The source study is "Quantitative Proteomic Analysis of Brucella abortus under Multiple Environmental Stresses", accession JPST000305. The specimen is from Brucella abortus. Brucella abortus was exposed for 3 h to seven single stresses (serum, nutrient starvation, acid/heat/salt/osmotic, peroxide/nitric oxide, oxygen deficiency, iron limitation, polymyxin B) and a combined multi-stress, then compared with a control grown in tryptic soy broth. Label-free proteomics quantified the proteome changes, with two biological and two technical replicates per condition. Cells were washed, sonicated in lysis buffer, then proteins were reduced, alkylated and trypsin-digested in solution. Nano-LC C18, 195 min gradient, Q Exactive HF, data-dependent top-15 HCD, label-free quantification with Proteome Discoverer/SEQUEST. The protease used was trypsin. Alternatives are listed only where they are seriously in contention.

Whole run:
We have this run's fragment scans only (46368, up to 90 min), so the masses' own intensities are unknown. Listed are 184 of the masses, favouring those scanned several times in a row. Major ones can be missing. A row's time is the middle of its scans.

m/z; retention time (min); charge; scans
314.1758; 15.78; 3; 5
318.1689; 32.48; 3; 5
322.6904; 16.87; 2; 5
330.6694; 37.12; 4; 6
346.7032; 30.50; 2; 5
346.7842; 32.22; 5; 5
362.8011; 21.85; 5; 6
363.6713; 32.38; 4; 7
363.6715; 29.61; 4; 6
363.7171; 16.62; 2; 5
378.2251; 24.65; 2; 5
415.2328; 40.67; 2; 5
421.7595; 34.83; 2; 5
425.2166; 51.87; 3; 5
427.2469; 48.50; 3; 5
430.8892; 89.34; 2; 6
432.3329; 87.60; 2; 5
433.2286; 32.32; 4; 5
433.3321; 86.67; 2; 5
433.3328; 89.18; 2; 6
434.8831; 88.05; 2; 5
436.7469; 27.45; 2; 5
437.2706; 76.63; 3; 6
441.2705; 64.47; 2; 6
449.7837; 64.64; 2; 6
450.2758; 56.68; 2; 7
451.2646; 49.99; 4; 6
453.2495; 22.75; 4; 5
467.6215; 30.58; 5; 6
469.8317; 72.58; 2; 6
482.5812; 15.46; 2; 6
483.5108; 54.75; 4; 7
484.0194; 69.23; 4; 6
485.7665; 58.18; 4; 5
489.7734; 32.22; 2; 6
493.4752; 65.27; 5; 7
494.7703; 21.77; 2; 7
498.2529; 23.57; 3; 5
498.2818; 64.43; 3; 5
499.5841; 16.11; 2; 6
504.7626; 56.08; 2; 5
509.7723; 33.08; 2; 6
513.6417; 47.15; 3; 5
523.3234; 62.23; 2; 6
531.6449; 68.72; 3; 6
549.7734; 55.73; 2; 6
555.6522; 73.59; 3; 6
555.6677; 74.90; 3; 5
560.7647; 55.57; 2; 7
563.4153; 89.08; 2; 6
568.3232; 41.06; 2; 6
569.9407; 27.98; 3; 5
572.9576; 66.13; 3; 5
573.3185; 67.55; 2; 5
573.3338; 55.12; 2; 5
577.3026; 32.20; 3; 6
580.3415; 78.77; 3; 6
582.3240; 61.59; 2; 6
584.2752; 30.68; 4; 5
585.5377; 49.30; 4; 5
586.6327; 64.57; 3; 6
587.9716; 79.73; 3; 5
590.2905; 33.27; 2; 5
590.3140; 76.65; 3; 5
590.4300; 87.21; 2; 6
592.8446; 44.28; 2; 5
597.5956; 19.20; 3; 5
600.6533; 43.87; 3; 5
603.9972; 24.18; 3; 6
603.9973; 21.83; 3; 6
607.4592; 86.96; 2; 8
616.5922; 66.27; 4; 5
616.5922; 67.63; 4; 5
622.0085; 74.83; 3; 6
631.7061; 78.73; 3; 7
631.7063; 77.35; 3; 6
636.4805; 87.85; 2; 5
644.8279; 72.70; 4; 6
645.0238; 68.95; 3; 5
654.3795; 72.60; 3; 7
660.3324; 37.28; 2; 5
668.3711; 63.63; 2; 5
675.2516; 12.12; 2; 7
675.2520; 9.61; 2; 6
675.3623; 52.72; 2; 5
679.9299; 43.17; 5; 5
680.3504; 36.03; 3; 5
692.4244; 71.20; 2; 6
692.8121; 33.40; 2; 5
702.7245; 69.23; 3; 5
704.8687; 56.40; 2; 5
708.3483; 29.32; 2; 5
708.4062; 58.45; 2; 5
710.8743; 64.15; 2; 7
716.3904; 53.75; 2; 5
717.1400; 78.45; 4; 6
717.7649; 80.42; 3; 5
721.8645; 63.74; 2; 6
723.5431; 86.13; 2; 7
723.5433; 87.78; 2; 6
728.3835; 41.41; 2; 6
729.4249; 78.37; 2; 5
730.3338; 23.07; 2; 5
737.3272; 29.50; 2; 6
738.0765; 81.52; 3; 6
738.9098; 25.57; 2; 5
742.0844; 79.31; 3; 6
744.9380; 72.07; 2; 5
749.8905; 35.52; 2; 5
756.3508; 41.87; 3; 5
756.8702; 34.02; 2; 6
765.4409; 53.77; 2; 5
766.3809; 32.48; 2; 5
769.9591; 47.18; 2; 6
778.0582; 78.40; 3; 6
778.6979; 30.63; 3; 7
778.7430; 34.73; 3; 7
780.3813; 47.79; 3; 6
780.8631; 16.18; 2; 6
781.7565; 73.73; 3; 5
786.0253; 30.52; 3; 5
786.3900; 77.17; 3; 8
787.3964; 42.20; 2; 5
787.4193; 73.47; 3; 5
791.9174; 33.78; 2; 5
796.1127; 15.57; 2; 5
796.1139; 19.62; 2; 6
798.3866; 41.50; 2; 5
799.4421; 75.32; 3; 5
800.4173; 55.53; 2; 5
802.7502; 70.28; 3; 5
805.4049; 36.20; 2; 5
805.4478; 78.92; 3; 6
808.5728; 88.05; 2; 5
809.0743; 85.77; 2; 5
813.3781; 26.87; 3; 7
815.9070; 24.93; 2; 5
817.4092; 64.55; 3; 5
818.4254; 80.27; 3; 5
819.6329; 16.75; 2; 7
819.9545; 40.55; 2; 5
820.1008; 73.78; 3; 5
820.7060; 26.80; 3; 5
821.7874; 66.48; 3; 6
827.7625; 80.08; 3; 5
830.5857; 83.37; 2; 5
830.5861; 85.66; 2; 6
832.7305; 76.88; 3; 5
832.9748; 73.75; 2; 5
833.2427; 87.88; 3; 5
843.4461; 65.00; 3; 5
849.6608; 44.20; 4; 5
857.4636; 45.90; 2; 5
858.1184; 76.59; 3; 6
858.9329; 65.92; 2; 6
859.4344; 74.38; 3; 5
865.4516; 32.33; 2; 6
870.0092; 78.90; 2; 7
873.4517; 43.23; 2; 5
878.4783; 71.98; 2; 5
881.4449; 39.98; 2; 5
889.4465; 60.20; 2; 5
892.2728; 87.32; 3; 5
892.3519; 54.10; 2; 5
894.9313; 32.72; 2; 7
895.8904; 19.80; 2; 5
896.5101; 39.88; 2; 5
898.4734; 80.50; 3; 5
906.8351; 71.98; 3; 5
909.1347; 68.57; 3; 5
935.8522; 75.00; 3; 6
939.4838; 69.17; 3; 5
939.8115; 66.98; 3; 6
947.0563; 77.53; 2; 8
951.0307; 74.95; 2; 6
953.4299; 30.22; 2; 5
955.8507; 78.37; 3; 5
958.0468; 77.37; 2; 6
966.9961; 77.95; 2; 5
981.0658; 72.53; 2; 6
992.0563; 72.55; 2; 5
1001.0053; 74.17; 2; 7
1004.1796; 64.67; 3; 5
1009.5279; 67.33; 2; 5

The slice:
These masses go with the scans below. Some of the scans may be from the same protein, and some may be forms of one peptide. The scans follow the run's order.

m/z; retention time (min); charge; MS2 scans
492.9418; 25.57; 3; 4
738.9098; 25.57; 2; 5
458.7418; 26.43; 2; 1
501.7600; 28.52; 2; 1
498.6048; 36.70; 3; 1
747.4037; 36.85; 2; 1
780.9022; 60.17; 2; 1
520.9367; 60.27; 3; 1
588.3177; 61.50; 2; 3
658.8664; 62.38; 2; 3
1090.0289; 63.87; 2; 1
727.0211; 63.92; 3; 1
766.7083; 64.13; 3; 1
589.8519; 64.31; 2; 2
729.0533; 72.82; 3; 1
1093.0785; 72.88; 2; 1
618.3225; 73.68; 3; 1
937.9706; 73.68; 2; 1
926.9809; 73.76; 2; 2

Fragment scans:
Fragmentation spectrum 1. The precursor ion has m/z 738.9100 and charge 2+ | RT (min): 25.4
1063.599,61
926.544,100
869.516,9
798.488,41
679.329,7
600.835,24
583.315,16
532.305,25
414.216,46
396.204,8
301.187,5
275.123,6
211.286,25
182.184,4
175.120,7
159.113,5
Potential peptides:
  LYHHGAPVVLSQR: firm
Fragment assignments:
m/z 175.120: y1
m/z 275.123: int. HH
m/z 396.204: b3-H2O
m/z 414.216: b3
m/z 532.305: y10²⁺
m/z 600.835: y11²⁺
m/z 679.329: b6
m/z 798.488: y7
m/z 869.516: y8
m/z 926.544: y9
m/z 1063.599: y10

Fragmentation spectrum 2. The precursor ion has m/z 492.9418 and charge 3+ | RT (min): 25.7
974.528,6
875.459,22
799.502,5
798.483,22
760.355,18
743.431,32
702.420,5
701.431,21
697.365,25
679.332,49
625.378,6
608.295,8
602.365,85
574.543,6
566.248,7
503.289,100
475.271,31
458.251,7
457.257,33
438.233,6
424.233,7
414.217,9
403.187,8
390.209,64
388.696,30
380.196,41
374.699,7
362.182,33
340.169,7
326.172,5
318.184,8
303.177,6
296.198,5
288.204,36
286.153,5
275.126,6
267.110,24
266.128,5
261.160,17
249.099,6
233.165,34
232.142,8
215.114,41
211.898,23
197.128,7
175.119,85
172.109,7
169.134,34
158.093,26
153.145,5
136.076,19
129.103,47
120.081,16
Same neutral mass as scan 1, at another charge and at about the same time. Shared peaks include scan 1's b3, b6, y1 and y7.
Potential peptides:
  LYHHGAPVVLSQR: firm
Fragment assignments:
m/z 136.076: Y immonium
m/z 158.093: y1-NH3
m/z 169.134: int. PV-CO
m/z 175.119: y1
m/z 197.128: int. PV
m/z 275.126: int. HH
m/z 286.153: y2-NH3
m/z 296.198: int. PVV
m/z 303.177: y2
m/z 340.169: b6²⁺
m/z 388.696: b7²⁺
m/z 390.209: y3
m/z 403.187: int. HHGA
m/z 414.217: b3
m/z 438.233: b8²⁺
m/z 503.289: y4
m/z 602.365: y5
m/z 608.295: b5
m/z 679.332: b6
m/z 701.431: y6
m/z 798.483: y7
m/z 875.459: b8
m/z 974.528: b9

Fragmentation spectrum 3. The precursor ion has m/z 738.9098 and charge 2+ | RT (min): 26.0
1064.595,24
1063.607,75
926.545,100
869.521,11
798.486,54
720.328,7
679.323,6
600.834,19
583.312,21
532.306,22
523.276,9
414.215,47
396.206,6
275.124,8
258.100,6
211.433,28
Same precursor as scan 1. The peaks in common include scan 1's b3, y7, y8, y9, y10, y10²⁺ and y11²⁺.
Potential peptides:
  LYHHGAPVVLSQR: good
Fragment assignments:
m/z 275.124: int. HH
m/z 396.206: b3-H2O
m/z 414.215: b3
m/z 532.306: y10²⁺
m/z 600.834: y11²⁺
m/z 798.486: y7
m/z 869.521: y8
m/z 926.545: y9
m/z 1063.607: y10

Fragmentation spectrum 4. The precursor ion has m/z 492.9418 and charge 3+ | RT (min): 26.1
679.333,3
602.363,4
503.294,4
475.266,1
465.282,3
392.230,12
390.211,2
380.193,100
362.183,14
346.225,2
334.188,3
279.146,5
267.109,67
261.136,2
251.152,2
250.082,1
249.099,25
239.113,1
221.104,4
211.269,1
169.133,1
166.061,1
The same precursor as scan 2 and at about the same time. Recurring here: that scan's b6, y3, y4 and y5.
Potential peptides:
  LYHHGAPVVLSQR: good
Fragment assignments:
m/z 390.211: y3
m/z 503.294: y4
m/z 602.363: y5
m/z 679.333: b6

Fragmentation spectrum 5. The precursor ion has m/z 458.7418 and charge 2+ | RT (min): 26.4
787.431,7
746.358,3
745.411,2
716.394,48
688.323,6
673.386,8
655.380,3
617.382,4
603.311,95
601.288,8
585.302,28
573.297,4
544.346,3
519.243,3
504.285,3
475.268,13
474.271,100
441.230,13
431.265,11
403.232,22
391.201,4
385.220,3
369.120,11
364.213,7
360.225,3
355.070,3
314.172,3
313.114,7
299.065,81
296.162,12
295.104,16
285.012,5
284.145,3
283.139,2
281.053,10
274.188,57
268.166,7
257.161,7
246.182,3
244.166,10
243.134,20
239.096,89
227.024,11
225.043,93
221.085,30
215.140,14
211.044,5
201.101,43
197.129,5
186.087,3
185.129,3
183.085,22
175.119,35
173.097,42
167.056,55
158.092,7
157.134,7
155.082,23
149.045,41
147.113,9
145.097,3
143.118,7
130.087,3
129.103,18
Potential peptides:
  EALEAEVR: firm
Fragment assignments:
m/z 158.092: y1-NH3
m/z 175.119: y1
m/z 257.161: y2-NH3
m/z 274.188: y2
m/z 296.162: b3-H2O
m/z 314.172: b3
m/z 385.220: y3-H2O
m/z 403.232: y3
m/z 474.271: y4
m/z 585.302: y5-H2O
m/z 603.311: y5
m/z 716.394: y6
m/z 787.431: y7

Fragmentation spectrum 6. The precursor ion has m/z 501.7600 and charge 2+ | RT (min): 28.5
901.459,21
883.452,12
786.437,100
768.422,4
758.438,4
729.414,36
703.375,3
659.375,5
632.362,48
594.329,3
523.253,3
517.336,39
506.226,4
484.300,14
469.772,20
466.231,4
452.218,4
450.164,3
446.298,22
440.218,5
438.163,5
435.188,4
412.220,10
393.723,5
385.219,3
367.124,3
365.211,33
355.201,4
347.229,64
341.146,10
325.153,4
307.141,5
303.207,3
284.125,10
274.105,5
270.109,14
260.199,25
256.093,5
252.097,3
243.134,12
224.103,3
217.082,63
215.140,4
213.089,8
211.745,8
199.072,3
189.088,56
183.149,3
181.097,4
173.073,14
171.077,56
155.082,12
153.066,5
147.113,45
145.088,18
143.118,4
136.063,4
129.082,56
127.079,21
Potential peptides:
  TDGPDAVSLK: firm
Fragment assignments:
m/z 147.113: y1
m/z 155.082: int. GP
m/z 189.088: a2
m/z 199.072: b2-H2O
m/z 213.089: int. PD
m/z 217.082: b2
m/z 256.093: b3-H2O
m/z 260.199: y2
m/z 270.109: int. DGP
m/z 274.105: b3
m/z 284.125: int. PDA
m/z 341.146: int. GPDA
m/z 347.229: y3
m/z 365.211: y7²⁺
m/z 393.723: y8²⁺
m/z 446.298: y4
m/z 517.336: y5
m/z 632.362: y6
m/z 729.414: y7
m/z 768.422: y8-H2O
m/z 786.437: y8
m/z 883.452: y9-H2O
m/z 901.459: y9

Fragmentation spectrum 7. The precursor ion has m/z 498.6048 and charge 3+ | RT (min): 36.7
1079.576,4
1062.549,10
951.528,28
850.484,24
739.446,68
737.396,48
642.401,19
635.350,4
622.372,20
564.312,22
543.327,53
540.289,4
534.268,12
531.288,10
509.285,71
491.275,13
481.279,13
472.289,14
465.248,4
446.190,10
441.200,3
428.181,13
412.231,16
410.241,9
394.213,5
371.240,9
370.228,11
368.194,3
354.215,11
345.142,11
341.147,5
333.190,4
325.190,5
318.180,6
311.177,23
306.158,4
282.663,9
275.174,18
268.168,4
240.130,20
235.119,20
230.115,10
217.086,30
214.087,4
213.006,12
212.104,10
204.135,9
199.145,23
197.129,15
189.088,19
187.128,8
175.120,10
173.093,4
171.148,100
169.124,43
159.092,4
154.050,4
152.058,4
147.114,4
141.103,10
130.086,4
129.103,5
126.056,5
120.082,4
Potential peptides:
  VVSEQTIDLPHAGK: firm
Fragment assignments:
m/z 129.103: y1-H2O
m/z 130.086: y1-NH3
m/z 147.114: y1
m/z 171.148: a2
m/z 199.145: b2
m/z 204.135: y2
m/z 268.168: b3-H2O
m/z 275.174: y3
m/z 306.158: int. PHA
m/z 345.142: int. SEQ
m/z 412.231: y4
m/z 446.190: int. SEQT
m/z 509.285: y5
m/z 531.288: y10-H2O²⁺
m/z 622.372: y6
m/z 737.396: y7
m/z 850.484: y8
m/z 951.528: y9

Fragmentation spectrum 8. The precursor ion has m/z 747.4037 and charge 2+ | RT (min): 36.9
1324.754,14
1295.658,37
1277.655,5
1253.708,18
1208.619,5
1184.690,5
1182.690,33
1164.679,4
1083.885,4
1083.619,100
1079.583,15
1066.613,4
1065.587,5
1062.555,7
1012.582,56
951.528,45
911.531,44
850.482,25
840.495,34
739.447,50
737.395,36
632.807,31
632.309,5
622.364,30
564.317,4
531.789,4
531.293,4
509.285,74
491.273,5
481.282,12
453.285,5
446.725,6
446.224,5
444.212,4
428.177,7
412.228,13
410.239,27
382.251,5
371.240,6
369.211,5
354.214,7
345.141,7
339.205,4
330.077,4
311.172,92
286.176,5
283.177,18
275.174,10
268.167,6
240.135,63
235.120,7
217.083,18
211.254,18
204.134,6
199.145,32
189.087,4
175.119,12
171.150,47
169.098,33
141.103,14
Same neutral mass as scan 7, in a different charge state and at about the same time. Shared peaks include that scan's y2, y3, y4, y5, y6, y7, y8 and y9.
Potential peptides:
  VVSEQTIDLPHAGK: firm
Fragment assignments:
m/z 171.150: a2
m/z 199.145: b2
m/z 204.134: y2
m/z 268.167: b3-H2O
m/z 275.174: y3
m/z 286.176: b3
m/z 345.141: int. SEQ
m/z 412.228: y4
m/z 444.212: int. VSEQ
m/z 509.285: y5
m/z 531.293: y10-H2O²⁺
m/z 531.789: y10-NH3²⁺
m/z 622.364: y6
m/z 737.395: y7
m/z 850.482: y8
m/z 951.528: y9
m/z 1062.555: y10-NH3
m/z 1079.583: y10
m/z 1208.619: y11
m/z 1277.655: y12-H2O
m/z 1295.658: y12

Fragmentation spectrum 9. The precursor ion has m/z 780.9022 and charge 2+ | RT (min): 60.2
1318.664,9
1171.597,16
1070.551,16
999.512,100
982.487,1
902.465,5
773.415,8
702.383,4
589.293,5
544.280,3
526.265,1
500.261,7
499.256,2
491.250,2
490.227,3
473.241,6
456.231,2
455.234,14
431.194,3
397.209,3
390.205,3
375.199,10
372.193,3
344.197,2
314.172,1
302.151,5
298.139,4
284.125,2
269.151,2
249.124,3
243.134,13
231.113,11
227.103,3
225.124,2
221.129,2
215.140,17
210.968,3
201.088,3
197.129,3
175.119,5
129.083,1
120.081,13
Potential peptides:
  EIFTAPEALVDAER: firm
Fragment assignments:
m/z 120.081: F immonium
m/z 175.119: y1
m/z 201.088: int. EA
m/z 215.140: a2
m/z 221.129: int. FT-CO
m/z 225.124: b2-H2O
m/z 227.103: int. PE
m/z 231.113: int. FT-H2O
m/z 243.134: b2
m/z 249.124: int. FT
m/z 298.139: int. APE
m/z 314.172: int. EAL
m/z 372.193: b3-H2O
m/z 375.199: y3
m/z 390.205: b3
m/z 473.241: b4-H2O
m/z 490.227: y4
m/z 491.250: b4
m/z 500.261: y9²⁺
m/z 544.280: b5-H2O
m/z 589.293: y5
m/z 702.383: y6
m/z 773.415: y7
m/z 902.465: y8
m/z 982.487: y9-NH3
m/z 999.512: y9
m/z 1070.551: y10
m/z 1171.597: y11
m/z 1318.664: y12

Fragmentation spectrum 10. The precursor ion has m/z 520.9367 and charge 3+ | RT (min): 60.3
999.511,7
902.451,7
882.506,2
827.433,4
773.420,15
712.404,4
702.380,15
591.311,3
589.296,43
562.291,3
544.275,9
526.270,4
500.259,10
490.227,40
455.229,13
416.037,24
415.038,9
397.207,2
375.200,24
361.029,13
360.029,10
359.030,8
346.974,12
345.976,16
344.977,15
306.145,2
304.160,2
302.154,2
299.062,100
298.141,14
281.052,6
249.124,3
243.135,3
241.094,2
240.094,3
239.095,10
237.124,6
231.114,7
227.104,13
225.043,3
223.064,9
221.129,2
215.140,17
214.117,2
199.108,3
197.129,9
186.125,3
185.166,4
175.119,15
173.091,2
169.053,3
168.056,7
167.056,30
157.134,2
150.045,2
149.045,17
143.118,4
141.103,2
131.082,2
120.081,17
Same neutral mass as scan 9, at another charge and at about the same time. Recurring here: scan 9's y3, y4, y5, y6, y7, y8, y9 and y9²⁺.
Potential peptides:
  EIFTAPEALVDAER: firm
Fragment assignments:
m/z 120.081: F immonium
m/z 175.119: y1
m/z 215.140: a2
m/z 243.135: b2
m/z 298.141: int. APE
m/z 304.160: y2
m/z 375.200: y3
m/z 490.227: y4
m/z 500.259: y9²⁺
m/z 544.275: b5-H2O
m/z 562.291: b5
m/z 589.296: y5
m/z 702.380: y6
m/z 773.420: y7
m/z 902.451: y8
m/z 999.511: y9

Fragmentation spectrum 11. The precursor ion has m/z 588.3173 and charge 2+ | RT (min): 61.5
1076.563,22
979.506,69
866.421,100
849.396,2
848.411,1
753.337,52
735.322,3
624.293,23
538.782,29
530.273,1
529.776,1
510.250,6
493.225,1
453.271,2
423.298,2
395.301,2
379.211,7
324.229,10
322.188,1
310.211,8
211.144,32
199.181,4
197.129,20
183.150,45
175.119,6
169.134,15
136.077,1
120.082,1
Potential peptides:
  VPLLENMGFR: firm
Fragment assignments:
m/z 120.082: F immonium
m/z 169.134: a2
m/z 175.119: y1
m/z 183.150: int. PL-CO
m/z 197.129: b2
m/z 211.144: int. PL
m/z 310.211: b3
m/z 322.188: y2
m/z 324.229: int. PLL
m/z 379.211: y3
m/z 395.301: a4
m/z 423.298: b4
m/z 453.271: int. PLLE
m/z 493.225: y4-NH3
m/z 510.250: y4
m/z 529.776: y9-H2O²⁺
m/z 530.273: y9-NH3²⁺
m/z 538.782: y9²⁺
m/z 624.293: y5
m/z 735.322: y6-H2O
m/z 753.337: y6
m/z 848.411: y7-H2O
m/z 849.396: y7-NH3
m/z 866.421: y7
m/z 979.506: y8
m/z 1076.563: y9

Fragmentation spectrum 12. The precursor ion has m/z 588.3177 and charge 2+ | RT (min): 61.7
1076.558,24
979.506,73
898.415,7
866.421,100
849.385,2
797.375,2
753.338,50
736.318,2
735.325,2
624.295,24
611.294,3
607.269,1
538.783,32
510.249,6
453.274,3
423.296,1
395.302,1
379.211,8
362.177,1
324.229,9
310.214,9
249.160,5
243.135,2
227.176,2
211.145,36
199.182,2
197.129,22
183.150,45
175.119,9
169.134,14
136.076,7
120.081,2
Same precursor as scan 11 and at about the same time. The peaks in common include that scan's y3, y4, y5, y6, y7, y8, y9 and y9²⁺.
Potential peptides:
  VPLLENMGFR: firm
Fragment assignments:
m/z 120.081: F immonium
m/z 169.134: a2
m/z 175.119: y1
m/z 183.150: int. PL-CO
m/z 197.129: b2
m/z 199.182: int. LL-CO
m/z 211.145: int. PL
m/z 227.176: int. LL
m/z 243.135: int. LE
m/z 310.214: b3
m/z 324.229: int. PLL
m/z 379.211: y3
m/z 395.302: a4
m/z 423.296: b4
m/z 453.274: int. PLLE
m/z 510.249: y4
m/z 538.783: y9²⁺
m/z 607.269: y5-NH3
m/z 624.295: y5
m/z 735.325: y6-H2O
m/z 753.338: y6
m/z 866.421: y7
m/z 979.506: y8
m/z 1076.558: y9

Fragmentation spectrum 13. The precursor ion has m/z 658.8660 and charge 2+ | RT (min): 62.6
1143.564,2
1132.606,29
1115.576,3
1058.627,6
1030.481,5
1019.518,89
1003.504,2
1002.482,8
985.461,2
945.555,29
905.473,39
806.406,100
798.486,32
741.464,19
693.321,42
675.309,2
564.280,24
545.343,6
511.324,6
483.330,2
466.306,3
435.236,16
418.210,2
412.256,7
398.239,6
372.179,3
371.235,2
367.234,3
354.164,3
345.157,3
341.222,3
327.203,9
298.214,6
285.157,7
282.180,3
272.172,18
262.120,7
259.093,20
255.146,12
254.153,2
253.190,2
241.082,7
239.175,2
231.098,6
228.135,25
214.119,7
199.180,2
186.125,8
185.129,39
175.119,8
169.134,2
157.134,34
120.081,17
Potential peptides:
  ALINVLEEYPR: firm
Fragment assignments:
m/z 157.134: a2
m/z 175.119: y1
m/z 185.129: b2
m/z 186.125: int. NV-CO
m/z 214.119: int. NV
m/z 228.135: int. IN
m/z 255.146: y2-NH3
m/z 272.172: y2
m/z 298.214: b3
m/z 327.203: int. INV
m/z 341.222: int. LIN
m/z 412.256: b4
m/z 418.210: y3-NH3
m/z 435.236: y3
m/z 483.330: a5
m/z 511.324: b5
m/z 564.280: y4
m/z 675.309: y5-H2O
m/z 693.321: y5
m/z 806.406: y6
m/z 905.473: y7
m/z 1019.518: y8
m/z 1115.576: y9-NH3
m/z 1132.606: y9
Likely also present: EEIFGPVASVIR (2+, m/z 658.87): b2 259.093, b3 372.179, y5 545.343, y7 741.464, y8 798.486, y9 945.555

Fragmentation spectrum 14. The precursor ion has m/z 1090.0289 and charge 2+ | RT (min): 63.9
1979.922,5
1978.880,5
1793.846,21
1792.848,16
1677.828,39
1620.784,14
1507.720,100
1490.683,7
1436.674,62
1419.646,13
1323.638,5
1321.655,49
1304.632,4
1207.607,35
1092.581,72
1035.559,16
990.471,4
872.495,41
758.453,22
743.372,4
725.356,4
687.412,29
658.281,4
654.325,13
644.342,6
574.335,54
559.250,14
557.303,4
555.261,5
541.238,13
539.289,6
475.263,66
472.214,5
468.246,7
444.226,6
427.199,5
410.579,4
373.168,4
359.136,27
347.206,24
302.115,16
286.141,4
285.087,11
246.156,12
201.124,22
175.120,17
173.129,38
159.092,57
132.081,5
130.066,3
Potential peptides:
  TVWDGLADNDGYNALVQTAR: firm
Fragment assignments:
m/z 159.092: W immonium
m/z 173.129: a2
m/z 175.120: y1
m/z 201.124: b2
m/z 246.156: y2
m/z 286.141: int. DGL
m/z 302.115: int. WD
m/z 347.206: y3
m/z 359.136: int. WDG
m/z 475.263: y4
m/z 541.238: b5-H2O
m/z 557.303: y5-NH3
m/z 559.250: b5
m/z 574.335: y5
m/z 654.325: b6-H2O
m/z 687.412: y6
m/z 725.356: b7-H2O
m/z 743.372: b7
m/z 758.453: y7
m/z 872.495: y8
m/z 1035.559: y9
m/z 1092.581: y10
m/z 1207.607: y11
m/z 1304.632: y12-NH3
m/z 1321.655: y12
m/z 1419.646: y13-NH3
m/z 1436.674: y13
m/z 1490.683: y14-NH3
m/z 1507.720: y14
m/z 1620.784: y15
m/z 1677.828: y16
m/z 1792.848: y17
m/z 1793.846: y17 isotope

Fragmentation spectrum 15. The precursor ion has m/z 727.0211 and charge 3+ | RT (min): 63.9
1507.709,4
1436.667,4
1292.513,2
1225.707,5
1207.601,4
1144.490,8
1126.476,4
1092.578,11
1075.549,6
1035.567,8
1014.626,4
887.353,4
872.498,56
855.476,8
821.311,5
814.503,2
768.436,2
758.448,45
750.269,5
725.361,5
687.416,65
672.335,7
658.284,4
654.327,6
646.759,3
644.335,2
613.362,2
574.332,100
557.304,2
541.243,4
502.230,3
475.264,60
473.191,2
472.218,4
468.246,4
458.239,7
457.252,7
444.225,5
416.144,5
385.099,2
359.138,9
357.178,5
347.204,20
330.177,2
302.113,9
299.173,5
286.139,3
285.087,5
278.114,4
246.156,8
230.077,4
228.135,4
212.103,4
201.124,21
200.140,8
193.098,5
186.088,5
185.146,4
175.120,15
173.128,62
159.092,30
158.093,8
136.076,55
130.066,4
The same neutral mass as scan 14, in a different charge state and at about the same time. Shared peaks include scan 14's y6, y7, y8, y9, y10, y11, y13 and y14.
Potential peptides:
  TVWDGLADNDGYNALVQTAR: firm
Fragment assignments:
m/z 136.076: Y immonium
m/z 158.093: y1-NH3
m/z 159.092: W immonium
m/z 173.128: a2
m/z 175.120: y1
m/z 186.088: int. NA
m/z 200.140: int. VQ-CO
m/z 201.124: b2
m/z 228.135: int. VQ
m/z 230.077: int. DN
m/z 246.156: y2
m/z 278.114: int. YN
m/z 286.139: int. DGL
m/z 299.173: int. NAL
m/z 302.113: int. WD
m/z 330.177: y3-NH3
m/z 347.204: y3
m/z 357.178: int. DGLA
m/z 359.138: int. WDG
m/z 416.144: int. ADND
m/z 457.252: y4-H2O
m/z 458.239: y4-NH3
m/z 472.218: int. WDGL
m/z 475.264: y4
m/z 502.230: b4
m/z 541.243: b5-H2O
m/z 557.304: y5-NH3
m/z 574.332: y5
m/z 654.327: b6-H2O
m/z 672.335: b6
m/z 687.416: y6
m/z 725.361: b7-H2O
m/z 758.448: y7
m/z 855.476: y8-NH3
m/z 872.498: y8
m/z 1035.567: y9
m/z 1075.549: y10-NH3
m/z 1092.578: y10
m/z 1126.476: b11-H2O
m/z 1144.490: b11
m/z 1207.601: y11
m/z 1436.667: y13
m/z 1507.709: y14

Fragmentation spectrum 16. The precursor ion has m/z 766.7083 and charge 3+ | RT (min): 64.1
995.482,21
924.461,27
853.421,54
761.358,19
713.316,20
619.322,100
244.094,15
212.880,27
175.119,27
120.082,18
Potential peptides:
  ESAETVDADTVALAASFPPSYR as its M+1 isotope: tentative
Fragment assignments:
m/z 120.082: F immonium
m/z 175.119: y1
m/z 619.322: y5
m/z 853.421: y7
m/z 924.461: y8
m/z 995.482: y9

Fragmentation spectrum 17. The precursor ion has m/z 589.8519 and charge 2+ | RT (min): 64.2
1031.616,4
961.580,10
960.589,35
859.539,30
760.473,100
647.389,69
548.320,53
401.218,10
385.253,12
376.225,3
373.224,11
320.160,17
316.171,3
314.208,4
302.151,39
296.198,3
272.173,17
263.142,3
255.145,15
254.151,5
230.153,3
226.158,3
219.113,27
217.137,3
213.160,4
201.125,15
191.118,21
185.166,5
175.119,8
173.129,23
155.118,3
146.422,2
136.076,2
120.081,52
Potential peptides:
  FATVLVYIPR: firm
Fragment assignments:
m/z 120.081: F immonium
m/z 136.076: Y immonium
m/z 173.129: int. TV-CO
m/z 175.119: y1
m/z 185.166: int. VL-CO
m/z 191.118: a2
m/z 201.125: int. TV
m/z 213.160: int. VL
m/z 219.113: b2
m/z 255.145: y2-NH3
m/z 272.173: y2
m/z 296.198: int. TVL-H2O
m/z 302.151: b3-H2O
m/z 314.208: int. TVL
m/z 320.160: b3
m/z 376.225: int. LVY
m/z 385.253: y3
m/z 401.218: b4-H2O
m/z 548.320: y4
m/z 647.389: y5
m/z 760.473: y6
m/z 859.539: y7
m/z 960.589: y8

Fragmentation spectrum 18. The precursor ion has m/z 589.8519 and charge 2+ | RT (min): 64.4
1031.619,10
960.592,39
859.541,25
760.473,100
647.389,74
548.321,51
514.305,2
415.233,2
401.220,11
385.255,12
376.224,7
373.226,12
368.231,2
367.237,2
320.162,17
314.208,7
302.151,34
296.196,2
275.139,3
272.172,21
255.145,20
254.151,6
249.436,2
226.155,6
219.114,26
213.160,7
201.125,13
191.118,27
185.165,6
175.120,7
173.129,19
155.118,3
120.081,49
Same precursor as scan 17 and at about the same time. Shared peaks include that scan's y1, y2, y3, y4, y5, y6, y7 and y8.
Potential peptides:
  FATVLVYIPR: firm
Fragment assignments:
m/z 120.081: F immonium
m/z 173.129: int. TV-CO
m/z 175.120: y1
m/z 185.165: int. VL-CO
m/z 191.118: a2
m/z 201.125: int. TV
m/z 213.160: int. VL
m/z 219.114: b2
m/z 255.145: y2-NH3
m/z 272.172: y2
m/z 296.196: int. TVL-H2O
m/z 302.151: b3-H2O
m/z 314.208: int. TVL
m/z 320.162: b3
m/z 368.231: y3-NH3
m/z 376.224: int. LVY
m/z 385.255: y3
m/z 401.220: b4-H2O
m/z 514.305: b5-H2O
m/z 548.321: y4
m/z 647.389: y5
m/z 760.473: y6
m/z 859.541: y7
m/z 960.592: y8
m/z 1031.619: y9

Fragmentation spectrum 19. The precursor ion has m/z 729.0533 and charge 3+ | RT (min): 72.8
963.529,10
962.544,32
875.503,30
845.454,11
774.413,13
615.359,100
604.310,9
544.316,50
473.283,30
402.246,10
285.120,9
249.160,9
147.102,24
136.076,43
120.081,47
Potential peptides:
  YLQQAGIAYSQSFIAAALNR: good
Fragment assignments:
m/z 120.081: F immonium
m/z 136.076: Y immonium
m/z 249.160: a2
m/z 402.246: y3
m/z 473.283: y4
m/z 544.316: y5
m/z 604.310: b5
m/z 615.359: y6
m/z 774.413: b7
m/z 845.454: b8
m/z 875.503: y8
m/z 962.544: y9

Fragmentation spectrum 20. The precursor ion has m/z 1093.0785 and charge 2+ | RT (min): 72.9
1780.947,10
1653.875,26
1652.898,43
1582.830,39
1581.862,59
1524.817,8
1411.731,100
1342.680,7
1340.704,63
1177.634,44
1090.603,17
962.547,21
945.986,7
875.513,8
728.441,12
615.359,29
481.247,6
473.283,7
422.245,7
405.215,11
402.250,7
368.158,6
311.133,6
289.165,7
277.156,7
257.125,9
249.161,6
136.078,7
Same neutral mass as scan 19, at another charge and at about the same time. Shared peaks include scan 19's y3, y4, y6, y8 and y9.
Potential peptides:
  YLQQAGIAYSQSFIAAALNR: firm
Fragment assignments:
m/z 136.078: Y immonium
m/z 249.161: a2
m/z 257.125: int. QQ
m/z 277.156: b2
m/z 289.165: y2
m/z 402.250: y3
m/z 405.215: b3
m/z 473.283: y4
m/z 615.359: y6
m/z 728.441: y7
m/z 875.513: y8
m/z 945.986: y18-H2O²⁺
m/z 962.547: y9
m/z 1090.603: y10
m/z 1177.634: y11
m/z 1340.704: y12
m/z 1411.731: y13
m/z 1524.817: y14
m/z 1581.862: y15
m/z 1652.898: y16
m/z 1780.947: y17

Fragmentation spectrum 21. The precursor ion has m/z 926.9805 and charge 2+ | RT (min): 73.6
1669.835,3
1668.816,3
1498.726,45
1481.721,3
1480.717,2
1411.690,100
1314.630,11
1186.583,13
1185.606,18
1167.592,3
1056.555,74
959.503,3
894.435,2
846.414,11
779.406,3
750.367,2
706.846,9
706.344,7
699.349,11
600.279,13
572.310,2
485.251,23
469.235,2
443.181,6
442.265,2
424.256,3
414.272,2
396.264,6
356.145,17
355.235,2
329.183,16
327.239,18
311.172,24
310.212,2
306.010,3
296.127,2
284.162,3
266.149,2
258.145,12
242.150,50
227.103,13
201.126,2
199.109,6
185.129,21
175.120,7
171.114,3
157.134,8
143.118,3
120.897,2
Potential peptides:
  IAGLSPEEPLFVDFYR: firm
Fragment assignments:
m/z 143.118: int. GL-CO
m/z 157.134: a2
m/z 171.114: int. GL
m/z 175.120: y1
m/z 185.129: b2
m/z 199.109: int. PE-CO
m/z 201.126: int. LS
m/z 227.103: int. PE
m/z 242.150: b3
m/z 258.145: int. GLS
m/z 327.239: a4
m/z 329.183: int. AGLS
m/z 355.235: b4
m/z 356.145: int. PEE
m/z 414.272: a5
m/z 424.256: b5-H2O
m/z 442.265: b5
m/z 443.181: int. SPEE
m/z 485.251: y3
m/z 572.310: int. PLFVD
m/z 600.279: y4
m/z 699.349: y5
m/z 706.344: y11²⁺
m/z 706.846: y11²⁺ isotope
m/z 779.406: b8-H2O
m/z 846.414: y6
m/z 959.503: y7
m/z 1056.555: y8
m/z 1167.592: y9-H2O
m/z 1185.606: y9
m/z 1314.630: y10
m/z 1411.690: y11
m/z 1480.717: y12-H2O
m/z 1481.721: y12-H2O isotope
m/z 1498.726: y12
m/z 1668.816: y14

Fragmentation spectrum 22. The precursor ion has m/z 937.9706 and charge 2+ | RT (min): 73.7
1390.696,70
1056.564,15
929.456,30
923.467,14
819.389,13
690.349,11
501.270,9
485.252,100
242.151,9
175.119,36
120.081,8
Potential peptides:
  IAGLSPEEPLFVDFYR, carrying a sodium ion in place of a proton (+21.982 Da) at an undetermined site: tentative
Fragment assignments:
m/z 120.081: F immonium
m/z 175.119: y1
m/z 242.151: b3
m/z 485.252: y3
m/z 690.349: b7
m/z 819.389: b8
m/z 929.456: parent-NH3²⁺
m/z 1056.564: y8
m/z 1390.696: b13

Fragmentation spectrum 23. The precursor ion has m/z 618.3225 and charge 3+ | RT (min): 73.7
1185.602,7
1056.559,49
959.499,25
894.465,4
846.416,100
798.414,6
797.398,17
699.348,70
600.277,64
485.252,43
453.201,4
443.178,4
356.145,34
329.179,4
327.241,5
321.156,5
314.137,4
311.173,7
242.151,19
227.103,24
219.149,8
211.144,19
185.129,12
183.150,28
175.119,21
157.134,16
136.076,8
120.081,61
The same neutral mass as scan 21, in a different charge state and at about the same time. Shared peaks include scan 21's y1, y3, y4, y5, y6, y7, y8 and y9.
Potential peptides:
  IAGLSPEEPLFVDFYR: firm
Fragment assignments:
m/z 120.081: F immonium
m/z 136.076: Y immonium
m/z 157.134: a2
m/z 175.119: y1
m/z 183.150: int. PL-CO
m/z 185.129: b2
m/z 211.144: int. PL
m/z 227.103: int. PE
m/z 242.151: b3
m/z 314.137: int. SPE
m/z 321.156: y2-NH3
m/z 356.145: int. PEE
m/z 443.178: int. SPEE
m/z 453.201: int. PEEP
m/z 485.252: y3
m/z 600.277: y4
m/z 699.348: y5
m/z 797.398: b8
m/z 846.416: y6
m/z 894.465: b9
m/z 959.499: y7
m/z 1056.559: y8
m/z 1185.602: y9

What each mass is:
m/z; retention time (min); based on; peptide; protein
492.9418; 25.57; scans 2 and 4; LYHHGAPVVLSQR; Uncharacterized protein (Q57B70)
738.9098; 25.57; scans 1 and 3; LYHHGAPVVLSQR; Uncharacterized protein (Q57B70)
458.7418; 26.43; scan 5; EALEAEVR; Uncharacterized protein (Q57B70)
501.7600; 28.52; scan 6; TDGPDAVSLK; Uncharacterized protein (Q57B70)
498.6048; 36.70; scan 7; VVSEQTIDLPHAGK; Uncharacterized protein (Q57B70)
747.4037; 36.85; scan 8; VVSEQTIDLPHAGK; Uncharacterized protein (Q57B70)
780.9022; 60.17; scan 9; EIFTAPEALVDAER; Uncharacterized protein (Q57B70)
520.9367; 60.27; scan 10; EIFTAPEALVDAER; Uncharacterized protein (Q57B70)
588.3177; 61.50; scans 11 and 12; VPLLENMGFR; Uncharacterized protein (Q57B70)
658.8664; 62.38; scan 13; ALINVLEEYPR; Uncharacterized protein (Q57B70)
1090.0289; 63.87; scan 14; TVWDGLADNDGYNALVQTAR; Uncharacterized protein (Q57B70)
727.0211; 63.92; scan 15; TVWDGLADNDGYNALVQTAR; Uncharacterized protein (Q57B70)
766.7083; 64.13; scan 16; ESAETVDADTVALAASFPPSYR as its M+1 isotope (uncertain); Uncharacterized protein (Q57B70), if the peptide is right
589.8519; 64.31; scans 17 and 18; FATVLVYIPR; Uncharacterized protein (Q57B70)
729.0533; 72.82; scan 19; YLQQAGIAYSQSFIAAALNR; Uncharacterized protein (Q57B70)
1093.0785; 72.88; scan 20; YLQQAGIAYSQSFIAAALNR; Uncharacterized protein (Q57B70)
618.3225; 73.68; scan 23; IAGLSPEEPLFVDFYR; Uncharacterized protein (Q57B70)
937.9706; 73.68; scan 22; IAGLSPEEPLFVDFYR plus a sodium ion in place of a proton (+21.982 Da), site not determined (only a guess); Uncharacterized protein (Q57B70), if the peptide is right
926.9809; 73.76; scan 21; IAGLSPEEPLFVDFYR; Uncharacterized protein (Q57B70)

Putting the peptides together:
- Scans 1, 2, 3, 4, 5, 6, 7, 8, 9, 10, 11, 12, 13, 14, 15, 17, 18, 19, 20, 21 and 23: 11 peptides of Uncharacterized protein (BruAb1_1798, Q57B70). These scans cover residues 369-379, 418-427, 482-489, 523-552, 555-601, 636-655 and 670-689 of its 1600 residues. Scans 16 and 22 may belong here too.